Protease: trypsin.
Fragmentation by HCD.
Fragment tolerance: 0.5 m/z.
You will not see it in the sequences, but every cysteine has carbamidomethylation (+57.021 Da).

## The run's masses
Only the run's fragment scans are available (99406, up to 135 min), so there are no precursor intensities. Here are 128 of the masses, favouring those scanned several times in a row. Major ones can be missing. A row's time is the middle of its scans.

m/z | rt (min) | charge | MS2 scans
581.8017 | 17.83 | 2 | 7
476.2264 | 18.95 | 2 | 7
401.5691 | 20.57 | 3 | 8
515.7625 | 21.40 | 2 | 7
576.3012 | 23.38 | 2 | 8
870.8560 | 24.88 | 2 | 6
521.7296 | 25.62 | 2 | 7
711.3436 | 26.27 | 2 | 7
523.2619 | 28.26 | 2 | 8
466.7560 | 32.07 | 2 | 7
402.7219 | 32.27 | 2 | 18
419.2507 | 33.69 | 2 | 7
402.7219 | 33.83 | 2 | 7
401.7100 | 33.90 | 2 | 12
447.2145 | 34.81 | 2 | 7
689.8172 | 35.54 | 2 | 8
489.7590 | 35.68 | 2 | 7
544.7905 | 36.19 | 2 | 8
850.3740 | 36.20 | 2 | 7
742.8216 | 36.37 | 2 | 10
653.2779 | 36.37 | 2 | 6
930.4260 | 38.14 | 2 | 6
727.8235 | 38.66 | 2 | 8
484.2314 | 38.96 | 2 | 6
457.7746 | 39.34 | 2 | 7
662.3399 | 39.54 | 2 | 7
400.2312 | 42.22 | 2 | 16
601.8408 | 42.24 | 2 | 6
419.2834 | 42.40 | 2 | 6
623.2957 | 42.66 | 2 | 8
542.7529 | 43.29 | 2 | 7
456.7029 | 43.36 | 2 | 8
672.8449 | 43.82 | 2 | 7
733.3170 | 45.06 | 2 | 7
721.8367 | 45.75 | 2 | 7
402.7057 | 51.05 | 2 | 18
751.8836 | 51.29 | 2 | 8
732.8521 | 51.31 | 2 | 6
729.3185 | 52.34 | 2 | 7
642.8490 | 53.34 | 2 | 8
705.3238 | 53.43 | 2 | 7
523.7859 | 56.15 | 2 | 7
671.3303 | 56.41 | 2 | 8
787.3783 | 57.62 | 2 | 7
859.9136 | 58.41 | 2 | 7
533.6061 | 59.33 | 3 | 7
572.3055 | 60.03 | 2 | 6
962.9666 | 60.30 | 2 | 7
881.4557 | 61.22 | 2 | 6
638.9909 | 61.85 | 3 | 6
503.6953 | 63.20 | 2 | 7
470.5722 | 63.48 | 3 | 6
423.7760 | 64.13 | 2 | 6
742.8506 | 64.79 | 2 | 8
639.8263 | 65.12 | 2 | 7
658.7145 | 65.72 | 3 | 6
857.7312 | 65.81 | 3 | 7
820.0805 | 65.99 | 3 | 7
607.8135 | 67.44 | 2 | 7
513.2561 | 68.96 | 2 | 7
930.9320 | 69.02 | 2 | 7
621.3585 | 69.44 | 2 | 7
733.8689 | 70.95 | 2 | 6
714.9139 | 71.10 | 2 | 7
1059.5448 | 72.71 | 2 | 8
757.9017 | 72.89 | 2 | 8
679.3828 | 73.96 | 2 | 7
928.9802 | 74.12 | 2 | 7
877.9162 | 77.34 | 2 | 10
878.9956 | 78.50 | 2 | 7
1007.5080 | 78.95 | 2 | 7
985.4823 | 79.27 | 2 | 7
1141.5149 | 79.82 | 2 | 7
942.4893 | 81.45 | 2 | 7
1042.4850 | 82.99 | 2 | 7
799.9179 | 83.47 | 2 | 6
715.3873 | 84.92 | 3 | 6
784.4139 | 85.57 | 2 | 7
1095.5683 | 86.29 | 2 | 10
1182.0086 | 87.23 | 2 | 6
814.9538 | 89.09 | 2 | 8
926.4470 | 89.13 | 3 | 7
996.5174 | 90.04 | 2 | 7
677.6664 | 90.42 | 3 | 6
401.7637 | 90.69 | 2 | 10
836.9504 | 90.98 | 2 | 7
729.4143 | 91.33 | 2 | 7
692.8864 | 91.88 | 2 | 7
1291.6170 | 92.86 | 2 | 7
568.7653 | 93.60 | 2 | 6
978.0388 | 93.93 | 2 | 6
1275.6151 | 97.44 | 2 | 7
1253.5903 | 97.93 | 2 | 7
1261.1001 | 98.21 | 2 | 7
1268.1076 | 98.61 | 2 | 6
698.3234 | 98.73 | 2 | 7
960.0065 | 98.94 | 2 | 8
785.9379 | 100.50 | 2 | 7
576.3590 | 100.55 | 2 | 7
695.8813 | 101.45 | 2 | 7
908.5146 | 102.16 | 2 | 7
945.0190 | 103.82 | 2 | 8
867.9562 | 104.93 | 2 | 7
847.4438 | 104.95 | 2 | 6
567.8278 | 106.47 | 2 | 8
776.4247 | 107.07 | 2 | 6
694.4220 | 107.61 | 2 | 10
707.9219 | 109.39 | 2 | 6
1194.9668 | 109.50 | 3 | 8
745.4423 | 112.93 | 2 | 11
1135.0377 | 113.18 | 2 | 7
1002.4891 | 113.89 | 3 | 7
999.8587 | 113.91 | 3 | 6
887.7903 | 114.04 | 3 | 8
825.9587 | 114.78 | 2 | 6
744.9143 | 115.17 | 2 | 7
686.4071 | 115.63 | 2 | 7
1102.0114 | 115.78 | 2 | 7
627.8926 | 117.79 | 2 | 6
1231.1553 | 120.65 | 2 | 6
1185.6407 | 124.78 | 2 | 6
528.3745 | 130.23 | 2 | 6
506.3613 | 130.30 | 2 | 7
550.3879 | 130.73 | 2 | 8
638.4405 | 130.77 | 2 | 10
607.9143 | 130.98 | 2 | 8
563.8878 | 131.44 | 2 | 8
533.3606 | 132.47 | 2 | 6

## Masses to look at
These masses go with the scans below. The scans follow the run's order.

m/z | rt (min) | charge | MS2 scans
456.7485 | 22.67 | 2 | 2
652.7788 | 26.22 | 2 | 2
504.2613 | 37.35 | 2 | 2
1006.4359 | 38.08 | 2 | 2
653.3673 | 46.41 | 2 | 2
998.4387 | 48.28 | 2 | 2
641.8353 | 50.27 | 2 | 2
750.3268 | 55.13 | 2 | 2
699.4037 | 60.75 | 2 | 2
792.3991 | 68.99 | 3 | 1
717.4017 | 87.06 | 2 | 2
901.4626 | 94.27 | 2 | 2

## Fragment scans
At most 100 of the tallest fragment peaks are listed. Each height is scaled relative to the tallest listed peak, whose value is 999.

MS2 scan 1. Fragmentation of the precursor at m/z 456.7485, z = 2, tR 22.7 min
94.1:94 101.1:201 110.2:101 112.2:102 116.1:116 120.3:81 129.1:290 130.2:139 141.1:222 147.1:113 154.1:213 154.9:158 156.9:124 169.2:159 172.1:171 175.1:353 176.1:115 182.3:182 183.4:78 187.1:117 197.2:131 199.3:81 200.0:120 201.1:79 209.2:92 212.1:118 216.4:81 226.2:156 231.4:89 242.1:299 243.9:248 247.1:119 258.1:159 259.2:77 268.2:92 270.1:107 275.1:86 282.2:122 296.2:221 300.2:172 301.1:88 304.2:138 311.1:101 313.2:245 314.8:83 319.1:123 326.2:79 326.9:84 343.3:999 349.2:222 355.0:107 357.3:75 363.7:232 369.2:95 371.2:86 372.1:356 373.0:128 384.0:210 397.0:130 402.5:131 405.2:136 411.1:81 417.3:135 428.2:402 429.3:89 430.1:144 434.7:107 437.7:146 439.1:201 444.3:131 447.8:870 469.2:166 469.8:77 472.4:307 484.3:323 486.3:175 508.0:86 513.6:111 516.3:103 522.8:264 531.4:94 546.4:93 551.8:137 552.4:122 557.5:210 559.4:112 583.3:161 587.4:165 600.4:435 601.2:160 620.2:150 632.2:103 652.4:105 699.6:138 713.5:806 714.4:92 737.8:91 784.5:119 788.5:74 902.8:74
Possible identities:
1. QALQEPAR (99%)
Assigned peaks: 175.1 (y1+), 343.3 (y3+), 472.4 (y4+), 600.4 (y5+), 713.5 (y6+), 357.3 (y6++), 784.5 (y7+), 313.2 (b3+), 326.2 (y3-NH3+), 583.3 (y5-NH3+), 182.3 (b2-H2O+), 296.2 (b3-NH3+), 552.4 (b5-H2O+), 101.1 (a1+), 447.8 (parent-H2O++), 601.2 (y5+ M+1), 714.4 (y6+ M+1)

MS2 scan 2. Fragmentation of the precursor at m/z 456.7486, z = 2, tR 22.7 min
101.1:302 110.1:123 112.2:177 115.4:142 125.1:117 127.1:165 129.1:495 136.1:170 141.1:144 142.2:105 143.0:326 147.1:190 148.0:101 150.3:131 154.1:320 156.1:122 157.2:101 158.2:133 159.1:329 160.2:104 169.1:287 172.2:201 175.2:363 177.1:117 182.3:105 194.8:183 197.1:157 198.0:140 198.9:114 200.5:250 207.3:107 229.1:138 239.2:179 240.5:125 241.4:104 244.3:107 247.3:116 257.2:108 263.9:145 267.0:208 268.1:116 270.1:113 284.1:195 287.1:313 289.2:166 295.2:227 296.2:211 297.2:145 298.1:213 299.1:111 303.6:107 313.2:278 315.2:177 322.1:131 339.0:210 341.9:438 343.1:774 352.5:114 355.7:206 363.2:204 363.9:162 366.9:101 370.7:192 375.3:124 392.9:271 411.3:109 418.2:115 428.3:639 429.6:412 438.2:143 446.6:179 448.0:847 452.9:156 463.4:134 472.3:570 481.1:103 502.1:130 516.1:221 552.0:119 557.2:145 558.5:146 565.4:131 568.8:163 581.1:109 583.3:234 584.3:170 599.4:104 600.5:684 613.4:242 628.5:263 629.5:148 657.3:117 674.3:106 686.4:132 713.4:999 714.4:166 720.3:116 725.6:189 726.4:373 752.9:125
The same precursor as scan 1 and at about the same time. The peaks in common include that scan's b3+, y1+, y4+, y5+ and y6+.
Possible identities:
1. QALQEPAR (99%)
Assigned peaks: 175.2 (y1+), 472.3 (y4+), 600.5 (y5+), 713.4 (y6+), 313.2 (b3+), 295.2 (b3-H2O+), 101.1 (a1+), 172.2 (a2+), 448.0 (parent-H2O++), 714.4 (y6+ M+1)

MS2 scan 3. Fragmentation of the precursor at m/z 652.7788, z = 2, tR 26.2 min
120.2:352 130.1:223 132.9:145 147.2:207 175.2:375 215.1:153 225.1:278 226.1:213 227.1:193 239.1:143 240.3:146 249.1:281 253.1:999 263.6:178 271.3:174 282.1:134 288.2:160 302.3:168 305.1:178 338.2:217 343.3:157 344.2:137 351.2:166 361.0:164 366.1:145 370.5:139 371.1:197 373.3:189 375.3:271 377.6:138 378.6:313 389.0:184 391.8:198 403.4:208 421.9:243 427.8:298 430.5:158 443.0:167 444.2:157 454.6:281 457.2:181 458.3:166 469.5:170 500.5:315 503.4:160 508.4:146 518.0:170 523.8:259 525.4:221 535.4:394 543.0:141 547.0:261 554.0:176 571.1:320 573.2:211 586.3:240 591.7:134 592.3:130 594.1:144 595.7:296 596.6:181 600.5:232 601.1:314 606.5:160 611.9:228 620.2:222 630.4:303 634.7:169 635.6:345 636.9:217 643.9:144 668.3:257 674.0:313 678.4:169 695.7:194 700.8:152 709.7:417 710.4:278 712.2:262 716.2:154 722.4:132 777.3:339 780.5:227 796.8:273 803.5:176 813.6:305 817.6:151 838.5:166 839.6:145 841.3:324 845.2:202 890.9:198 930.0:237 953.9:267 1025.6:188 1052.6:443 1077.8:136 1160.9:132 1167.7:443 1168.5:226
Possible identities:
1. HDVDEGNESFR (99%)
Assigned peaks: 175.2 (y1+), 709.7 (y6+), 838.5 (y7+), 1052.6 (y9+), 1167.7 (y10+), 253.1 (b2+), 225.1 (a2+), 643.9 (parent-H2O++), 120.2 (immonium F)

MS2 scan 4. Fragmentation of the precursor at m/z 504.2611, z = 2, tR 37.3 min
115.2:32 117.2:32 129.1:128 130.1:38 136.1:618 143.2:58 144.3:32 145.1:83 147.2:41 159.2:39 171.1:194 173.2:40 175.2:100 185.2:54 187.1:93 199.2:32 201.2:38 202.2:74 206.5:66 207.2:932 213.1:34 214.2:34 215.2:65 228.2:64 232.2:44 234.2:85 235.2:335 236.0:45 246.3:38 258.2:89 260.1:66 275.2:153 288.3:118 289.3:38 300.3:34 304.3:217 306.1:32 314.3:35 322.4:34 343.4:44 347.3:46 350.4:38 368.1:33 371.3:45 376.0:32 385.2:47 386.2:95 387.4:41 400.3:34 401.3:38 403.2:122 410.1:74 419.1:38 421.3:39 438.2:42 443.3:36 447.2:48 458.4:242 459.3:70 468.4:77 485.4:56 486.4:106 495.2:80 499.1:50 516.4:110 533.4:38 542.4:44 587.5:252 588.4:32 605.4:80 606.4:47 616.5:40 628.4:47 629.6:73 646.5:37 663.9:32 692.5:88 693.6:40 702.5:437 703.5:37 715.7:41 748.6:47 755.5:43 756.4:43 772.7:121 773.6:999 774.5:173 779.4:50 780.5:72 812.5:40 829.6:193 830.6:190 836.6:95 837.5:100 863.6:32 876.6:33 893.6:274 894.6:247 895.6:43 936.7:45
Possible identities:
1. AYADALQGAK (99%)
Assigned peaks: 147.2 (y1+), 275.2 (y3+), 516.4 (y5+), 587.5 (y6+), 702.5 (y7+), 773.6 (y8+), 235.2 (b2+), 306.1 (b3+), 421.3 (b4+), 605.4 (b6+), 129.1 (y1-H2O+), 201.2 (y2-NH3+), 258.2 (y3-NH3+), 386.2 (y4-NH3+), 755.5 (y8-H2O+), 288.3 (b3-H2O+), 207.2 (a2+), 403.2 (b4-H2O+ or y4+), 136.1 (immonium Y), 588.4 (y6+ M+1), 703.5 (y7+ M+1), 774.5 (y8+ M+1)

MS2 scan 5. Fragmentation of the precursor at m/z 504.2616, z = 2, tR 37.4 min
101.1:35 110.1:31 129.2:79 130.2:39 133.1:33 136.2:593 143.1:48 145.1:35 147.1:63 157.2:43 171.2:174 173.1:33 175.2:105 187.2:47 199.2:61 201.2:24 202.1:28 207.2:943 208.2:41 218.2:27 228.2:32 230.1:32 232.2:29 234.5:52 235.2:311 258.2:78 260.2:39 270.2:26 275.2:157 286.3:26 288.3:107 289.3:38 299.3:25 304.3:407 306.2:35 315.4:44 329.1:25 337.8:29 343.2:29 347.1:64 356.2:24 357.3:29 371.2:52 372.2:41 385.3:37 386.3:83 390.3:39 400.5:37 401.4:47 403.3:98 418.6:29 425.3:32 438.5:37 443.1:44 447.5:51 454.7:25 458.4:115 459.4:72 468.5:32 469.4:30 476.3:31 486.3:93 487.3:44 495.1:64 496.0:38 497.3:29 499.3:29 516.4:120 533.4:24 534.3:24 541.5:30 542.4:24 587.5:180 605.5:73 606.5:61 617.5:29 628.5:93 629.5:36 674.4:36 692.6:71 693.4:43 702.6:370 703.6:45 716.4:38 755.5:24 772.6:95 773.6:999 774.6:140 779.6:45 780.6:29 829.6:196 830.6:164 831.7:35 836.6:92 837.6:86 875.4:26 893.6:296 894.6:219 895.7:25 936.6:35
Same precursor as scan 4 and at about the same time. Shared peaks include scan 4's b3+, b6+, y1+, y3+, y5+, y6+, y7+ and y8+.
Possible identities:
1. AYADALQGAK (99%)
Assigned peaks: 147.1 (y1+), 218.2 (y2+), 275.2 (y3+), 516.4 (y5+), 587.5 (y6+), 702.6 (y7+), 773.6 (y8+), 936.6 (y9+), 235.2 (b2+), 306.2 (b3+), 605.5 (b6+), 129.2 (y1-H2O+), 201.2 (y2-NH3+), 385.3 (y4-H2O+), 386.3 (y4-NH3+), 499.3 (y5-NH3+), 755.5 (y8-H2O+), 288.3 (b3-H2O+), 716.4 (b7-NH3+), 772.6 (b8-H2O+), 207.2 (a2+), 403.3 (y4+ or b4-H2O+), 136.2 (immonium Y), 703.6 (y7+ M+1), 774.6 (y8+ M+1)

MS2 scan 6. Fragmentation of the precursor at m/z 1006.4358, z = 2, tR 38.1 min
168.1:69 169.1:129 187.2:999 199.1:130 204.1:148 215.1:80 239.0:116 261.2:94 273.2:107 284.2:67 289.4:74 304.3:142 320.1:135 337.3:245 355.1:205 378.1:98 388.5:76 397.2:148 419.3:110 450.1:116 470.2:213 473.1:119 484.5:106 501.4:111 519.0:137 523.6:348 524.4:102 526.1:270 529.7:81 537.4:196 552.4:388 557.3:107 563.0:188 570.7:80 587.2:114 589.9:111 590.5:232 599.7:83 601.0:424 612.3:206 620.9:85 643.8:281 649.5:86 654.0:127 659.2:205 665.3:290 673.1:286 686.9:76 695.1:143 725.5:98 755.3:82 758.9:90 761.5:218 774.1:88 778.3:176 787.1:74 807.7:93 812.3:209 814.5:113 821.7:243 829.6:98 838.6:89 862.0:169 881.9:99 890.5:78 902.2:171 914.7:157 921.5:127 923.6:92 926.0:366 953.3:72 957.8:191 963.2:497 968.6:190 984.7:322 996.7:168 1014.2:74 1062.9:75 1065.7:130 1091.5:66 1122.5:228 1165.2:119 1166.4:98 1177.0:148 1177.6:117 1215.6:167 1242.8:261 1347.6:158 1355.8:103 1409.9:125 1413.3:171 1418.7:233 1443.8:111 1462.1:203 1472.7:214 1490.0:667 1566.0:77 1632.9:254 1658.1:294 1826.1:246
Possible identities:
1. ADRPEGDAGDTDM(ox)AAPAPAPA (98%)
Assigned peaks: 523.6 (y6+), 1443.8 (y16+), 984.7 (b10+), 601.0 (b12++), 1347.6 (b13+), 1418.7 (b14+), 1490.0 (b15+), 552.4 (b5-NH3+), 1472.7 (b15-NH3+), 953.3 (b20-H2O++), 169.1 (b2-H2O+ or y2-H2O+), 187.2 (b2+ or y2+), 812.3 (b8+ or y9+), 1826.1 (y19+ or b19+), 524.4 (y6+ M+1)

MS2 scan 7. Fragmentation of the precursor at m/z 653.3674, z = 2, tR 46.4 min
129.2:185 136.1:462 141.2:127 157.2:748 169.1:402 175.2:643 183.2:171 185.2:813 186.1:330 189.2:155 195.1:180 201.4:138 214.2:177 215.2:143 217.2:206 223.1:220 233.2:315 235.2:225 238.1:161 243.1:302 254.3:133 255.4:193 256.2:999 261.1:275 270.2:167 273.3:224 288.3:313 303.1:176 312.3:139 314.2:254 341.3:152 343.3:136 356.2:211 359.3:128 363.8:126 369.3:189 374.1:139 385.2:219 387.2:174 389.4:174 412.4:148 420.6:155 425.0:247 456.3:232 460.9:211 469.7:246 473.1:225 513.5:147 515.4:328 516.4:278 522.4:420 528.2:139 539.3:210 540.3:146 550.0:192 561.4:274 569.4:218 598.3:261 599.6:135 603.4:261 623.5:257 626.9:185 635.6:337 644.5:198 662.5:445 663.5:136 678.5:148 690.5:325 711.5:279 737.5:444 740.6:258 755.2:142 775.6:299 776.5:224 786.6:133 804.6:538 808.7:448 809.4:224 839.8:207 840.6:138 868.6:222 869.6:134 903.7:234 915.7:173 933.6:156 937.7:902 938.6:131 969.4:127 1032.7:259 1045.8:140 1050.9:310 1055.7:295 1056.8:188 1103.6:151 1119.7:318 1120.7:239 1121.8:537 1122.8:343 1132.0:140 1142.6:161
Possible identities:
1. AIALEANTPIHR (99%)
Assigned peaks: 175.2 (y1+), 312.3 (y2+), 522.4 (y4+), 623.5 (y5+), 737.5 (y6+), 808.7 (y7+), 937.7 (y8+), 1121.8 (y10+), 561.4 (y10++), 185.2 (b2+), 256.2 (b3+), 369.3 (b4+), 569.4 (b6+), 1032.7 (y9-H2O+), 157.2 (a2+), 644.5 (parent-H2O++), 938.6 (y8+ M+1), 1122.8 (y10+ M+1)

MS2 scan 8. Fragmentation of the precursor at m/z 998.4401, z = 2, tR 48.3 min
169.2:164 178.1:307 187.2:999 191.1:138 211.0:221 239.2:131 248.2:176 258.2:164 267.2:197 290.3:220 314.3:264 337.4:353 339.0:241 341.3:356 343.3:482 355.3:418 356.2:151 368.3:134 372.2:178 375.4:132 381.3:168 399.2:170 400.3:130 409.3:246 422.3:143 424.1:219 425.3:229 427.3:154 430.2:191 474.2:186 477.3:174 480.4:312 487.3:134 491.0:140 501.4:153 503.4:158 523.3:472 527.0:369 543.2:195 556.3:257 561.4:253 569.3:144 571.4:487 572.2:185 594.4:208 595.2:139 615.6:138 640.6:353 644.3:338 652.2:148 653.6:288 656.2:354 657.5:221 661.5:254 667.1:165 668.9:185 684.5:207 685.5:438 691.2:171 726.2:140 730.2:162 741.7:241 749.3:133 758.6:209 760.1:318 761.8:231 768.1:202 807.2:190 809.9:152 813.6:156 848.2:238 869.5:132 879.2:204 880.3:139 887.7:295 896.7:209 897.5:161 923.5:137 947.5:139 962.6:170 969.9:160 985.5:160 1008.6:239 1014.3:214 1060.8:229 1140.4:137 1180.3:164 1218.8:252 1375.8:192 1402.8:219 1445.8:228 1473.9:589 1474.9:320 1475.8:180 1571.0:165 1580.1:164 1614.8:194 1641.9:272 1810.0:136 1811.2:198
Compared with scan 6, the neutral mass is about 15.99 Da lighter. The peaks in common include scan 6's y6+. Shifted by that mass: scan 6's b14+ to 1402.8, b15+ to 1473.9.
Possible identities:
1. ADRPEGDAGDTDMAAPAPAPA (99%)
Assigned peaks: 258.2 (y3+), 355.3 (y4+), 523.3 (y6+), 594.4 (y7+), 343.3 (b3+), 569.3 (b5+), 869.5 (b9+), 1402.8 (b14+), 1473.9 (b15+), 1641.9 (b17+), 337.4 (y4-H2O+), 422.3 (b4-H2O+), 169.2 (y2-H2O+ or b2-H2O+), 187.2 (y2+ or b2+), 1810.0 (y19+ or b19+), 1474.9 (b15+ M+1)

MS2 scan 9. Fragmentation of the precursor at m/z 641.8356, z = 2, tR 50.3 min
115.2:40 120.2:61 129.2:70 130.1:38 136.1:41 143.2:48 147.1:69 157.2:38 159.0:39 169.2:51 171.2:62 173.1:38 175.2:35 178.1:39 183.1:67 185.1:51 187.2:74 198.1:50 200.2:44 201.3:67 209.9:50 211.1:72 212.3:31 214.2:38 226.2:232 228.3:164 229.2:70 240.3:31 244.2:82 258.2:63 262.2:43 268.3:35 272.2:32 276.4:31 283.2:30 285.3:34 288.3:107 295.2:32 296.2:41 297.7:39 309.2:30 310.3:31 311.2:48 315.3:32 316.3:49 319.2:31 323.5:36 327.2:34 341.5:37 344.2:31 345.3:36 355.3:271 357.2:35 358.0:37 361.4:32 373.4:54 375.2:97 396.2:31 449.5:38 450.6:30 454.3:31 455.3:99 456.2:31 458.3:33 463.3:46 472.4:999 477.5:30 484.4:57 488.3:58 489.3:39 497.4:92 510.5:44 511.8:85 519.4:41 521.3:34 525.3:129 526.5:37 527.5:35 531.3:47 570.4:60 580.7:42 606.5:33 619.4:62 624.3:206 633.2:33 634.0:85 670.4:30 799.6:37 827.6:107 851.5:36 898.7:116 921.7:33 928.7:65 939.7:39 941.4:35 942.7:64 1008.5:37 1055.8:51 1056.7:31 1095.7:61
Possible identities: no reliable match

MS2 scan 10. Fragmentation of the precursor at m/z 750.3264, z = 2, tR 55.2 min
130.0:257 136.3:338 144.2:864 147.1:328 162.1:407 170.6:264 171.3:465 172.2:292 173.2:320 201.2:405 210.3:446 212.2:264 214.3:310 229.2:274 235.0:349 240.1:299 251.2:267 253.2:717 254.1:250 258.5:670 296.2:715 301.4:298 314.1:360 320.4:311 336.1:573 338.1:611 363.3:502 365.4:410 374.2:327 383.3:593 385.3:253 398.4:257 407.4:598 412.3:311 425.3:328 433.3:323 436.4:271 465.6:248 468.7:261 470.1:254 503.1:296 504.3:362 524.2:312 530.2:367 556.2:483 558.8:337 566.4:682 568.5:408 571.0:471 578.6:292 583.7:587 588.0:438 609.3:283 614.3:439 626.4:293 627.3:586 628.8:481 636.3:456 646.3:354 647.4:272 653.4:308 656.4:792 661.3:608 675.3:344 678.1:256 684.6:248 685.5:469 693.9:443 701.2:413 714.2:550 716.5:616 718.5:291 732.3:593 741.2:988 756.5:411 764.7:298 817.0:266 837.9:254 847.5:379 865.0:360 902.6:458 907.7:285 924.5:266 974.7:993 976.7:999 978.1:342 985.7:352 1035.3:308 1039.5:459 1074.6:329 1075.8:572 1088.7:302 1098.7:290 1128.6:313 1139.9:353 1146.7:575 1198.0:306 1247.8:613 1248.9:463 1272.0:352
Possible identities: unknown

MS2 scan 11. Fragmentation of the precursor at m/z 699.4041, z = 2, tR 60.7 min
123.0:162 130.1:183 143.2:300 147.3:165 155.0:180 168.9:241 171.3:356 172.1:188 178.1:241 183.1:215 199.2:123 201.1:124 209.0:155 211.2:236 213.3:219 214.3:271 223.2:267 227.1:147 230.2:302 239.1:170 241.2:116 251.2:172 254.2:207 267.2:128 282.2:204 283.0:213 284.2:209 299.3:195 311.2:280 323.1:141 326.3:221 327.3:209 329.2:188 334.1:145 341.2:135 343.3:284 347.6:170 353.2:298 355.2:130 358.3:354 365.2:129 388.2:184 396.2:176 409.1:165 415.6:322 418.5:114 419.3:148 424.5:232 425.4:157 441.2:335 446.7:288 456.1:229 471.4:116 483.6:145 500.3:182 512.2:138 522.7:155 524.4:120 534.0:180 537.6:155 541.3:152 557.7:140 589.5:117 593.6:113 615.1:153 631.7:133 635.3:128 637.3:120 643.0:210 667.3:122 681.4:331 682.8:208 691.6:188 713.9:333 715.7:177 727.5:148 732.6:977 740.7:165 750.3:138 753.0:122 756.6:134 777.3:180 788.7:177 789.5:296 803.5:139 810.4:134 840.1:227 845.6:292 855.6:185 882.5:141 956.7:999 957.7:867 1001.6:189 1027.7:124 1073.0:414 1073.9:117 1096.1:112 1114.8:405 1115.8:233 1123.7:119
Possible identities:
1. AVLSAPAGTAIVEAK (99%)
Assigned peaks: 147.3 (y1+), 788.7 (y8+), 956.7 (y10+), 1027.7 (y11+), 1114.8 (y12+), 171.3 (b2+), 353.2 (b4-H2O+), 424.5 (b5-H2O+), 143.2 (a2+), 343.3 (a4+), 1115.8 (y12+ M+1)

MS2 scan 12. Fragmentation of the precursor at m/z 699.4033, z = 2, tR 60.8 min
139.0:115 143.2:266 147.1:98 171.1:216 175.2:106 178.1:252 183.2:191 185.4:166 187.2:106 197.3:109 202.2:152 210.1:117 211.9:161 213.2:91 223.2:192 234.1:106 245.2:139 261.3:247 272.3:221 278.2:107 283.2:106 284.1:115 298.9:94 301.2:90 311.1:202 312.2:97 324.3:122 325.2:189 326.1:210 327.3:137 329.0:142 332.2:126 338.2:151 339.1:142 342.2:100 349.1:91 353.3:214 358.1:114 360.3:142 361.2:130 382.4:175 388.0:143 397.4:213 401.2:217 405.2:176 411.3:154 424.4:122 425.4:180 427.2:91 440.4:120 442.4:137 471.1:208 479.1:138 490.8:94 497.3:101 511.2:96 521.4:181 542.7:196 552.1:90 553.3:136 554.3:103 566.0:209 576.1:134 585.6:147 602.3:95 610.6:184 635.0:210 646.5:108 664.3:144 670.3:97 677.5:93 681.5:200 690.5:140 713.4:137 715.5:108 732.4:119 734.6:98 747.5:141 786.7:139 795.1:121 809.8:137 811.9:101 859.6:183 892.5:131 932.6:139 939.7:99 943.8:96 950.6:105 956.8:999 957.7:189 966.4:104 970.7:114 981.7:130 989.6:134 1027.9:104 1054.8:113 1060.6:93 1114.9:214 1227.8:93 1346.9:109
The same precursor as scan 11 and at about the same time. Shared peaks include scan 11's y1+, y10+, y11+ and y12+.
Possible identities:
1. AVLSAPAGTAIVEAK (99%)
Assigned peaks: 147.1 (y1+), 859.6 (y9+), 956.8 (y10+), 479.1 (y10++), 1027.9 (y11+), 1114.9 (y12+), 1227.8 (y13+), 664.3 (y14++), 442.4 (b5+), 610.6 (b7+), 353.3 (b4-H2O+), 424.4 (b5-H2O+), 521.4 (b6-H2O+), 143.2 (a2+), 957.7 (y10+ M+1)

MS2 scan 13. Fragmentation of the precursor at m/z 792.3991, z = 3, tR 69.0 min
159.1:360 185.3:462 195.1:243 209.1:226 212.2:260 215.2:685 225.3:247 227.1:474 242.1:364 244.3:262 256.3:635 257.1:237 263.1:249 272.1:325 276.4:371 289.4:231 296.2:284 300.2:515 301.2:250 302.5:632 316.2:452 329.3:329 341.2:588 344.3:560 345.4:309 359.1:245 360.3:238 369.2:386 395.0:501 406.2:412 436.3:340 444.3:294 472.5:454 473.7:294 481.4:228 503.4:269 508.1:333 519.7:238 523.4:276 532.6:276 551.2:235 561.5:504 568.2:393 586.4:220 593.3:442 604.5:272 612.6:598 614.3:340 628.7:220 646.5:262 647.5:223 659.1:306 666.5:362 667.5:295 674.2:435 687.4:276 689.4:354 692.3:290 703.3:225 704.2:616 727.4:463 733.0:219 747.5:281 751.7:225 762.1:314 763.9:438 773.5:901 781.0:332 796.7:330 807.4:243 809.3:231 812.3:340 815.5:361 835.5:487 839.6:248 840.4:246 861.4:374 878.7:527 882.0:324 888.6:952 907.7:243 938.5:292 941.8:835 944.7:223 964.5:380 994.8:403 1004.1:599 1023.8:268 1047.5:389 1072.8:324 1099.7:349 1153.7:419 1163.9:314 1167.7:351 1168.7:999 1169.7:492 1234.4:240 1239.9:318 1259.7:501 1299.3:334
Possible identities:
1. VGVIDDPSDVSHPDLRPNWAGK isolated at M+1 (50%)
Assigned peaks: 1153.7 (y10+), 689.4 (y12++), 796.7 (y14++), 888.6 (y16++), 256.3 (b3+), 369.2 (b4+), 444.3 (y4-NH3+), 159.1 (immonium W)

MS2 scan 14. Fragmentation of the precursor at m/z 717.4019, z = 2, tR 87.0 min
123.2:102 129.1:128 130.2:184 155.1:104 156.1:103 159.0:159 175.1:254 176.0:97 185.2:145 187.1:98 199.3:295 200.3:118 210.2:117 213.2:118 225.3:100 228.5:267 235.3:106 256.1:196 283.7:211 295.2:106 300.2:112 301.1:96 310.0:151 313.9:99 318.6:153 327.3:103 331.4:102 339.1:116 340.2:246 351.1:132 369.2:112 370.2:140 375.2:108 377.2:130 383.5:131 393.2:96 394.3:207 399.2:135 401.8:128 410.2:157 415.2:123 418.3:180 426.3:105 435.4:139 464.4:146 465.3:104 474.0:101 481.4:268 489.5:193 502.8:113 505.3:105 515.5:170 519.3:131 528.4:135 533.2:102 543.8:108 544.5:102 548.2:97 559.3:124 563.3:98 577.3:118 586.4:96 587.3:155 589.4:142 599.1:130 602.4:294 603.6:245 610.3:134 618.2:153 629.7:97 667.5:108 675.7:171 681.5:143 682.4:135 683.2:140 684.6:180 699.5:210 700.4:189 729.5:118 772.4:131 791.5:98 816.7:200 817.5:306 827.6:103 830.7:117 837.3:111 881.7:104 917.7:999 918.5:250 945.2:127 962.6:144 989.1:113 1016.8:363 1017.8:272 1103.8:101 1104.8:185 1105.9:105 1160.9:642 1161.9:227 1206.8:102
Possible identities:
1. SSVGSVTTLSNLLR (99%)
Assigned peaks: 515.5 (y4+), 602.4 (y5+), 816.7 (y7+), 917.7 (y8+), 1016.8 (y9+), 1103.8 (y10+), 1160.9 (y11+), 331.4 (b4+), 418.3 (b5+), 175.1 (b2+ or y1+), 1017.8 (y9+ M+1), 1161.9 (y11+ M+1)

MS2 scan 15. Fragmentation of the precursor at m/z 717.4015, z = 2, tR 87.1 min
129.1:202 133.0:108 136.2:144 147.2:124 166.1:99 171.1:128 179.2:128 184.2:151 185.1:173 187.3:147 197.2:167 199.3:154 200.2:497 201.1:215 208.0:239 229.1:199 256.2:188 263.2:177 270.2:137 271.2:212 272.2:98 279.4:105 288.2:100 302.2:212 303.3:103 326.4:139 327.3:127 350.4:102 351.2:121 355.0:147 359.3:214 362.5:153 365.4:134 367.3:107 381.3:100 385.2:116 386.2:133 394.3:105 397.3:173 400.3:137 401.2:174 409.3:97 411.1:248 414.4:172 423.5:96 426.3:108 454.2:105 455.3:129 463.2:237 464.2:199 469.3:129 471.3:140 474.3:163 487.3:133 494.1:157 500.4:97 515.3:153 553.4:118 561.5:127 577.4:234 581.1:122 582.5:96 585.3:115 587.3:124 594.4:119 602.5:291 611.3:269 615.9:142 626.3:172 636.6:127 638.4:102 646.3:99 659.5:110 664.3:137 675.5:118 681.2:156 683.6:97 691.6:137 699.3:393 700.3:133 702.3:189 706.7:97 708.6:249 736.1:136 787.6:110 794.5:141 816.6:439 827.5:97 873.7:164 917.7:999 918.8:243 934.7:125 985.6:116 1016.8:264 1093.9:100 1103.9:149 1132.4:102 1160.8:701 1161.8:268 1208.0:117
Same precursor as scan 14 and at about the same time. Recurring here: that scan's y4+, y5+, y7+, y8+, y9+, y10+ and y11+.
Possible identities:
1. SSVGSVTTLSNLLR (99%)
Assigned peaks: 288.2 (y2+), 515.3 (y4+), 602.5 (y5+), 816.6 (y7+), 917.7 (y8+), 1016.8 (y9+), 1103.9 (y10+), 1160.8 (y11+), 400.3 (b5-H2O+), 147.2 (a2+), 708.6 (parent-H2O++), 918.8 (y8+ M+1), 1161.8 (y11+ M+1)

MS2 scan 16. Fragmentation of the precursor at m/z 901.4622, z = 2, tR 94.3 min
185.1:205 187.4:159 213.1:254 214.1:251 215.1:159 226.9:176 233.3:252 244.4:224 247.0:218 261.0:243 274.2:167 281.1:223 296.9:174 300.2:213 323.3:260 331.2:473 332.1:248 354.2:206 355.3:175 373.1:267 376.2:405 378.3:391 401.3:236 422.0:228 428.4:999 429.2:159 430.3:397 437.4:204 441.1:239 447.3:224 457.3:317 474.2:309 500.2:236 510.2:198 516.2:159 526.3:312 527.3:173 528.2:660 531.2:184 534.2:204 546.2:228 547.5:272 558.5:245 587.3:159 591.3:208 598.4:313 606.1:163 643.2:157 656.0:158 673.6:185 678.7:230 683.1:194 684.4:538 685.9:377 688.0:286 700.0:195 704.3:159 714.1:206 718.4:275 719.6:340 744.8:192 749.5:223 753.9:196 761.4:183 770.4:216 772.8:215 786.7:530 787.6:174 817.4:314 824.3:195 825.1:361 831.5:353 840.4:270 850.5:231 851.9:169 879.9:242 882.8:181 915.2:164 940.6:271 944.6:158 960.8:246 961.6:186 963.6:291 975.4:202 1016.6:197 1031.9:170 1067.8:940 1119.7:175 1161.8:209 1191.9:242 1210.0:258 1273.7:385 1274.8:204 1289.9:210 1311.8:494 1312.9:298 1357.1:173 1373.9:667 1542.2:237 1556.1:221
Possible identities:
1. VM(ox)MIDEPAILDQAIAR (80%)
2. VMM(ox)IDEPAILDQAIAR (20%)
Assigned peaks under the best match: 430.3 (y4+), 558.5 (y5+), 673.6 (y6+), 786.7 (y7+), 1067.8 (y10+), 1311.8 (y12+), 1556.1 (y14+), 378.3 (b3+), 1016.6 (b9+), 787.6 (y7+ M+1), 1312.9 (y12+ M+1)

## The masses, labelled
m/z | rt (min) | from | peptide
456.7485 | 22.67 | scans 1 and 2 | QALQEPAR
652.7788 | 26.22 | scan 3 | HDVDEGNESFR
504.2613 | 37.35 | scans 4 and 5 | AYADALQGAK
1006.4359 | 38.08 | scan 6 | ADRPEGDAGDTDM(ox)AAPAPAPA
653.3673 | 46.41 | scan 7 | AIALEANTPIHR
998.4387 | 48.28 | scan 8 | ADRPEGDAGDTDMAAPAPAPA
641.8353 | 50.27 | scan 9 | no label
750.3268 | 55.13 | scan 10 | no label
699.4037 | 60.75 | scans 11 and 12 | AVLSAPAGTAIVEAK
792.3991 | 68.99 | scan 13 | VGVIDDPSDVSHPDLRPNWAGK isolated at M+1 (only a guess)
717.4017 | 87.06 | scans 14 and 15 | SSVGSVTTLSNLLR
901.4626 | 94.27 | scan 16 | VM(ox)MIDEPAILDQAIAR (site uncertain)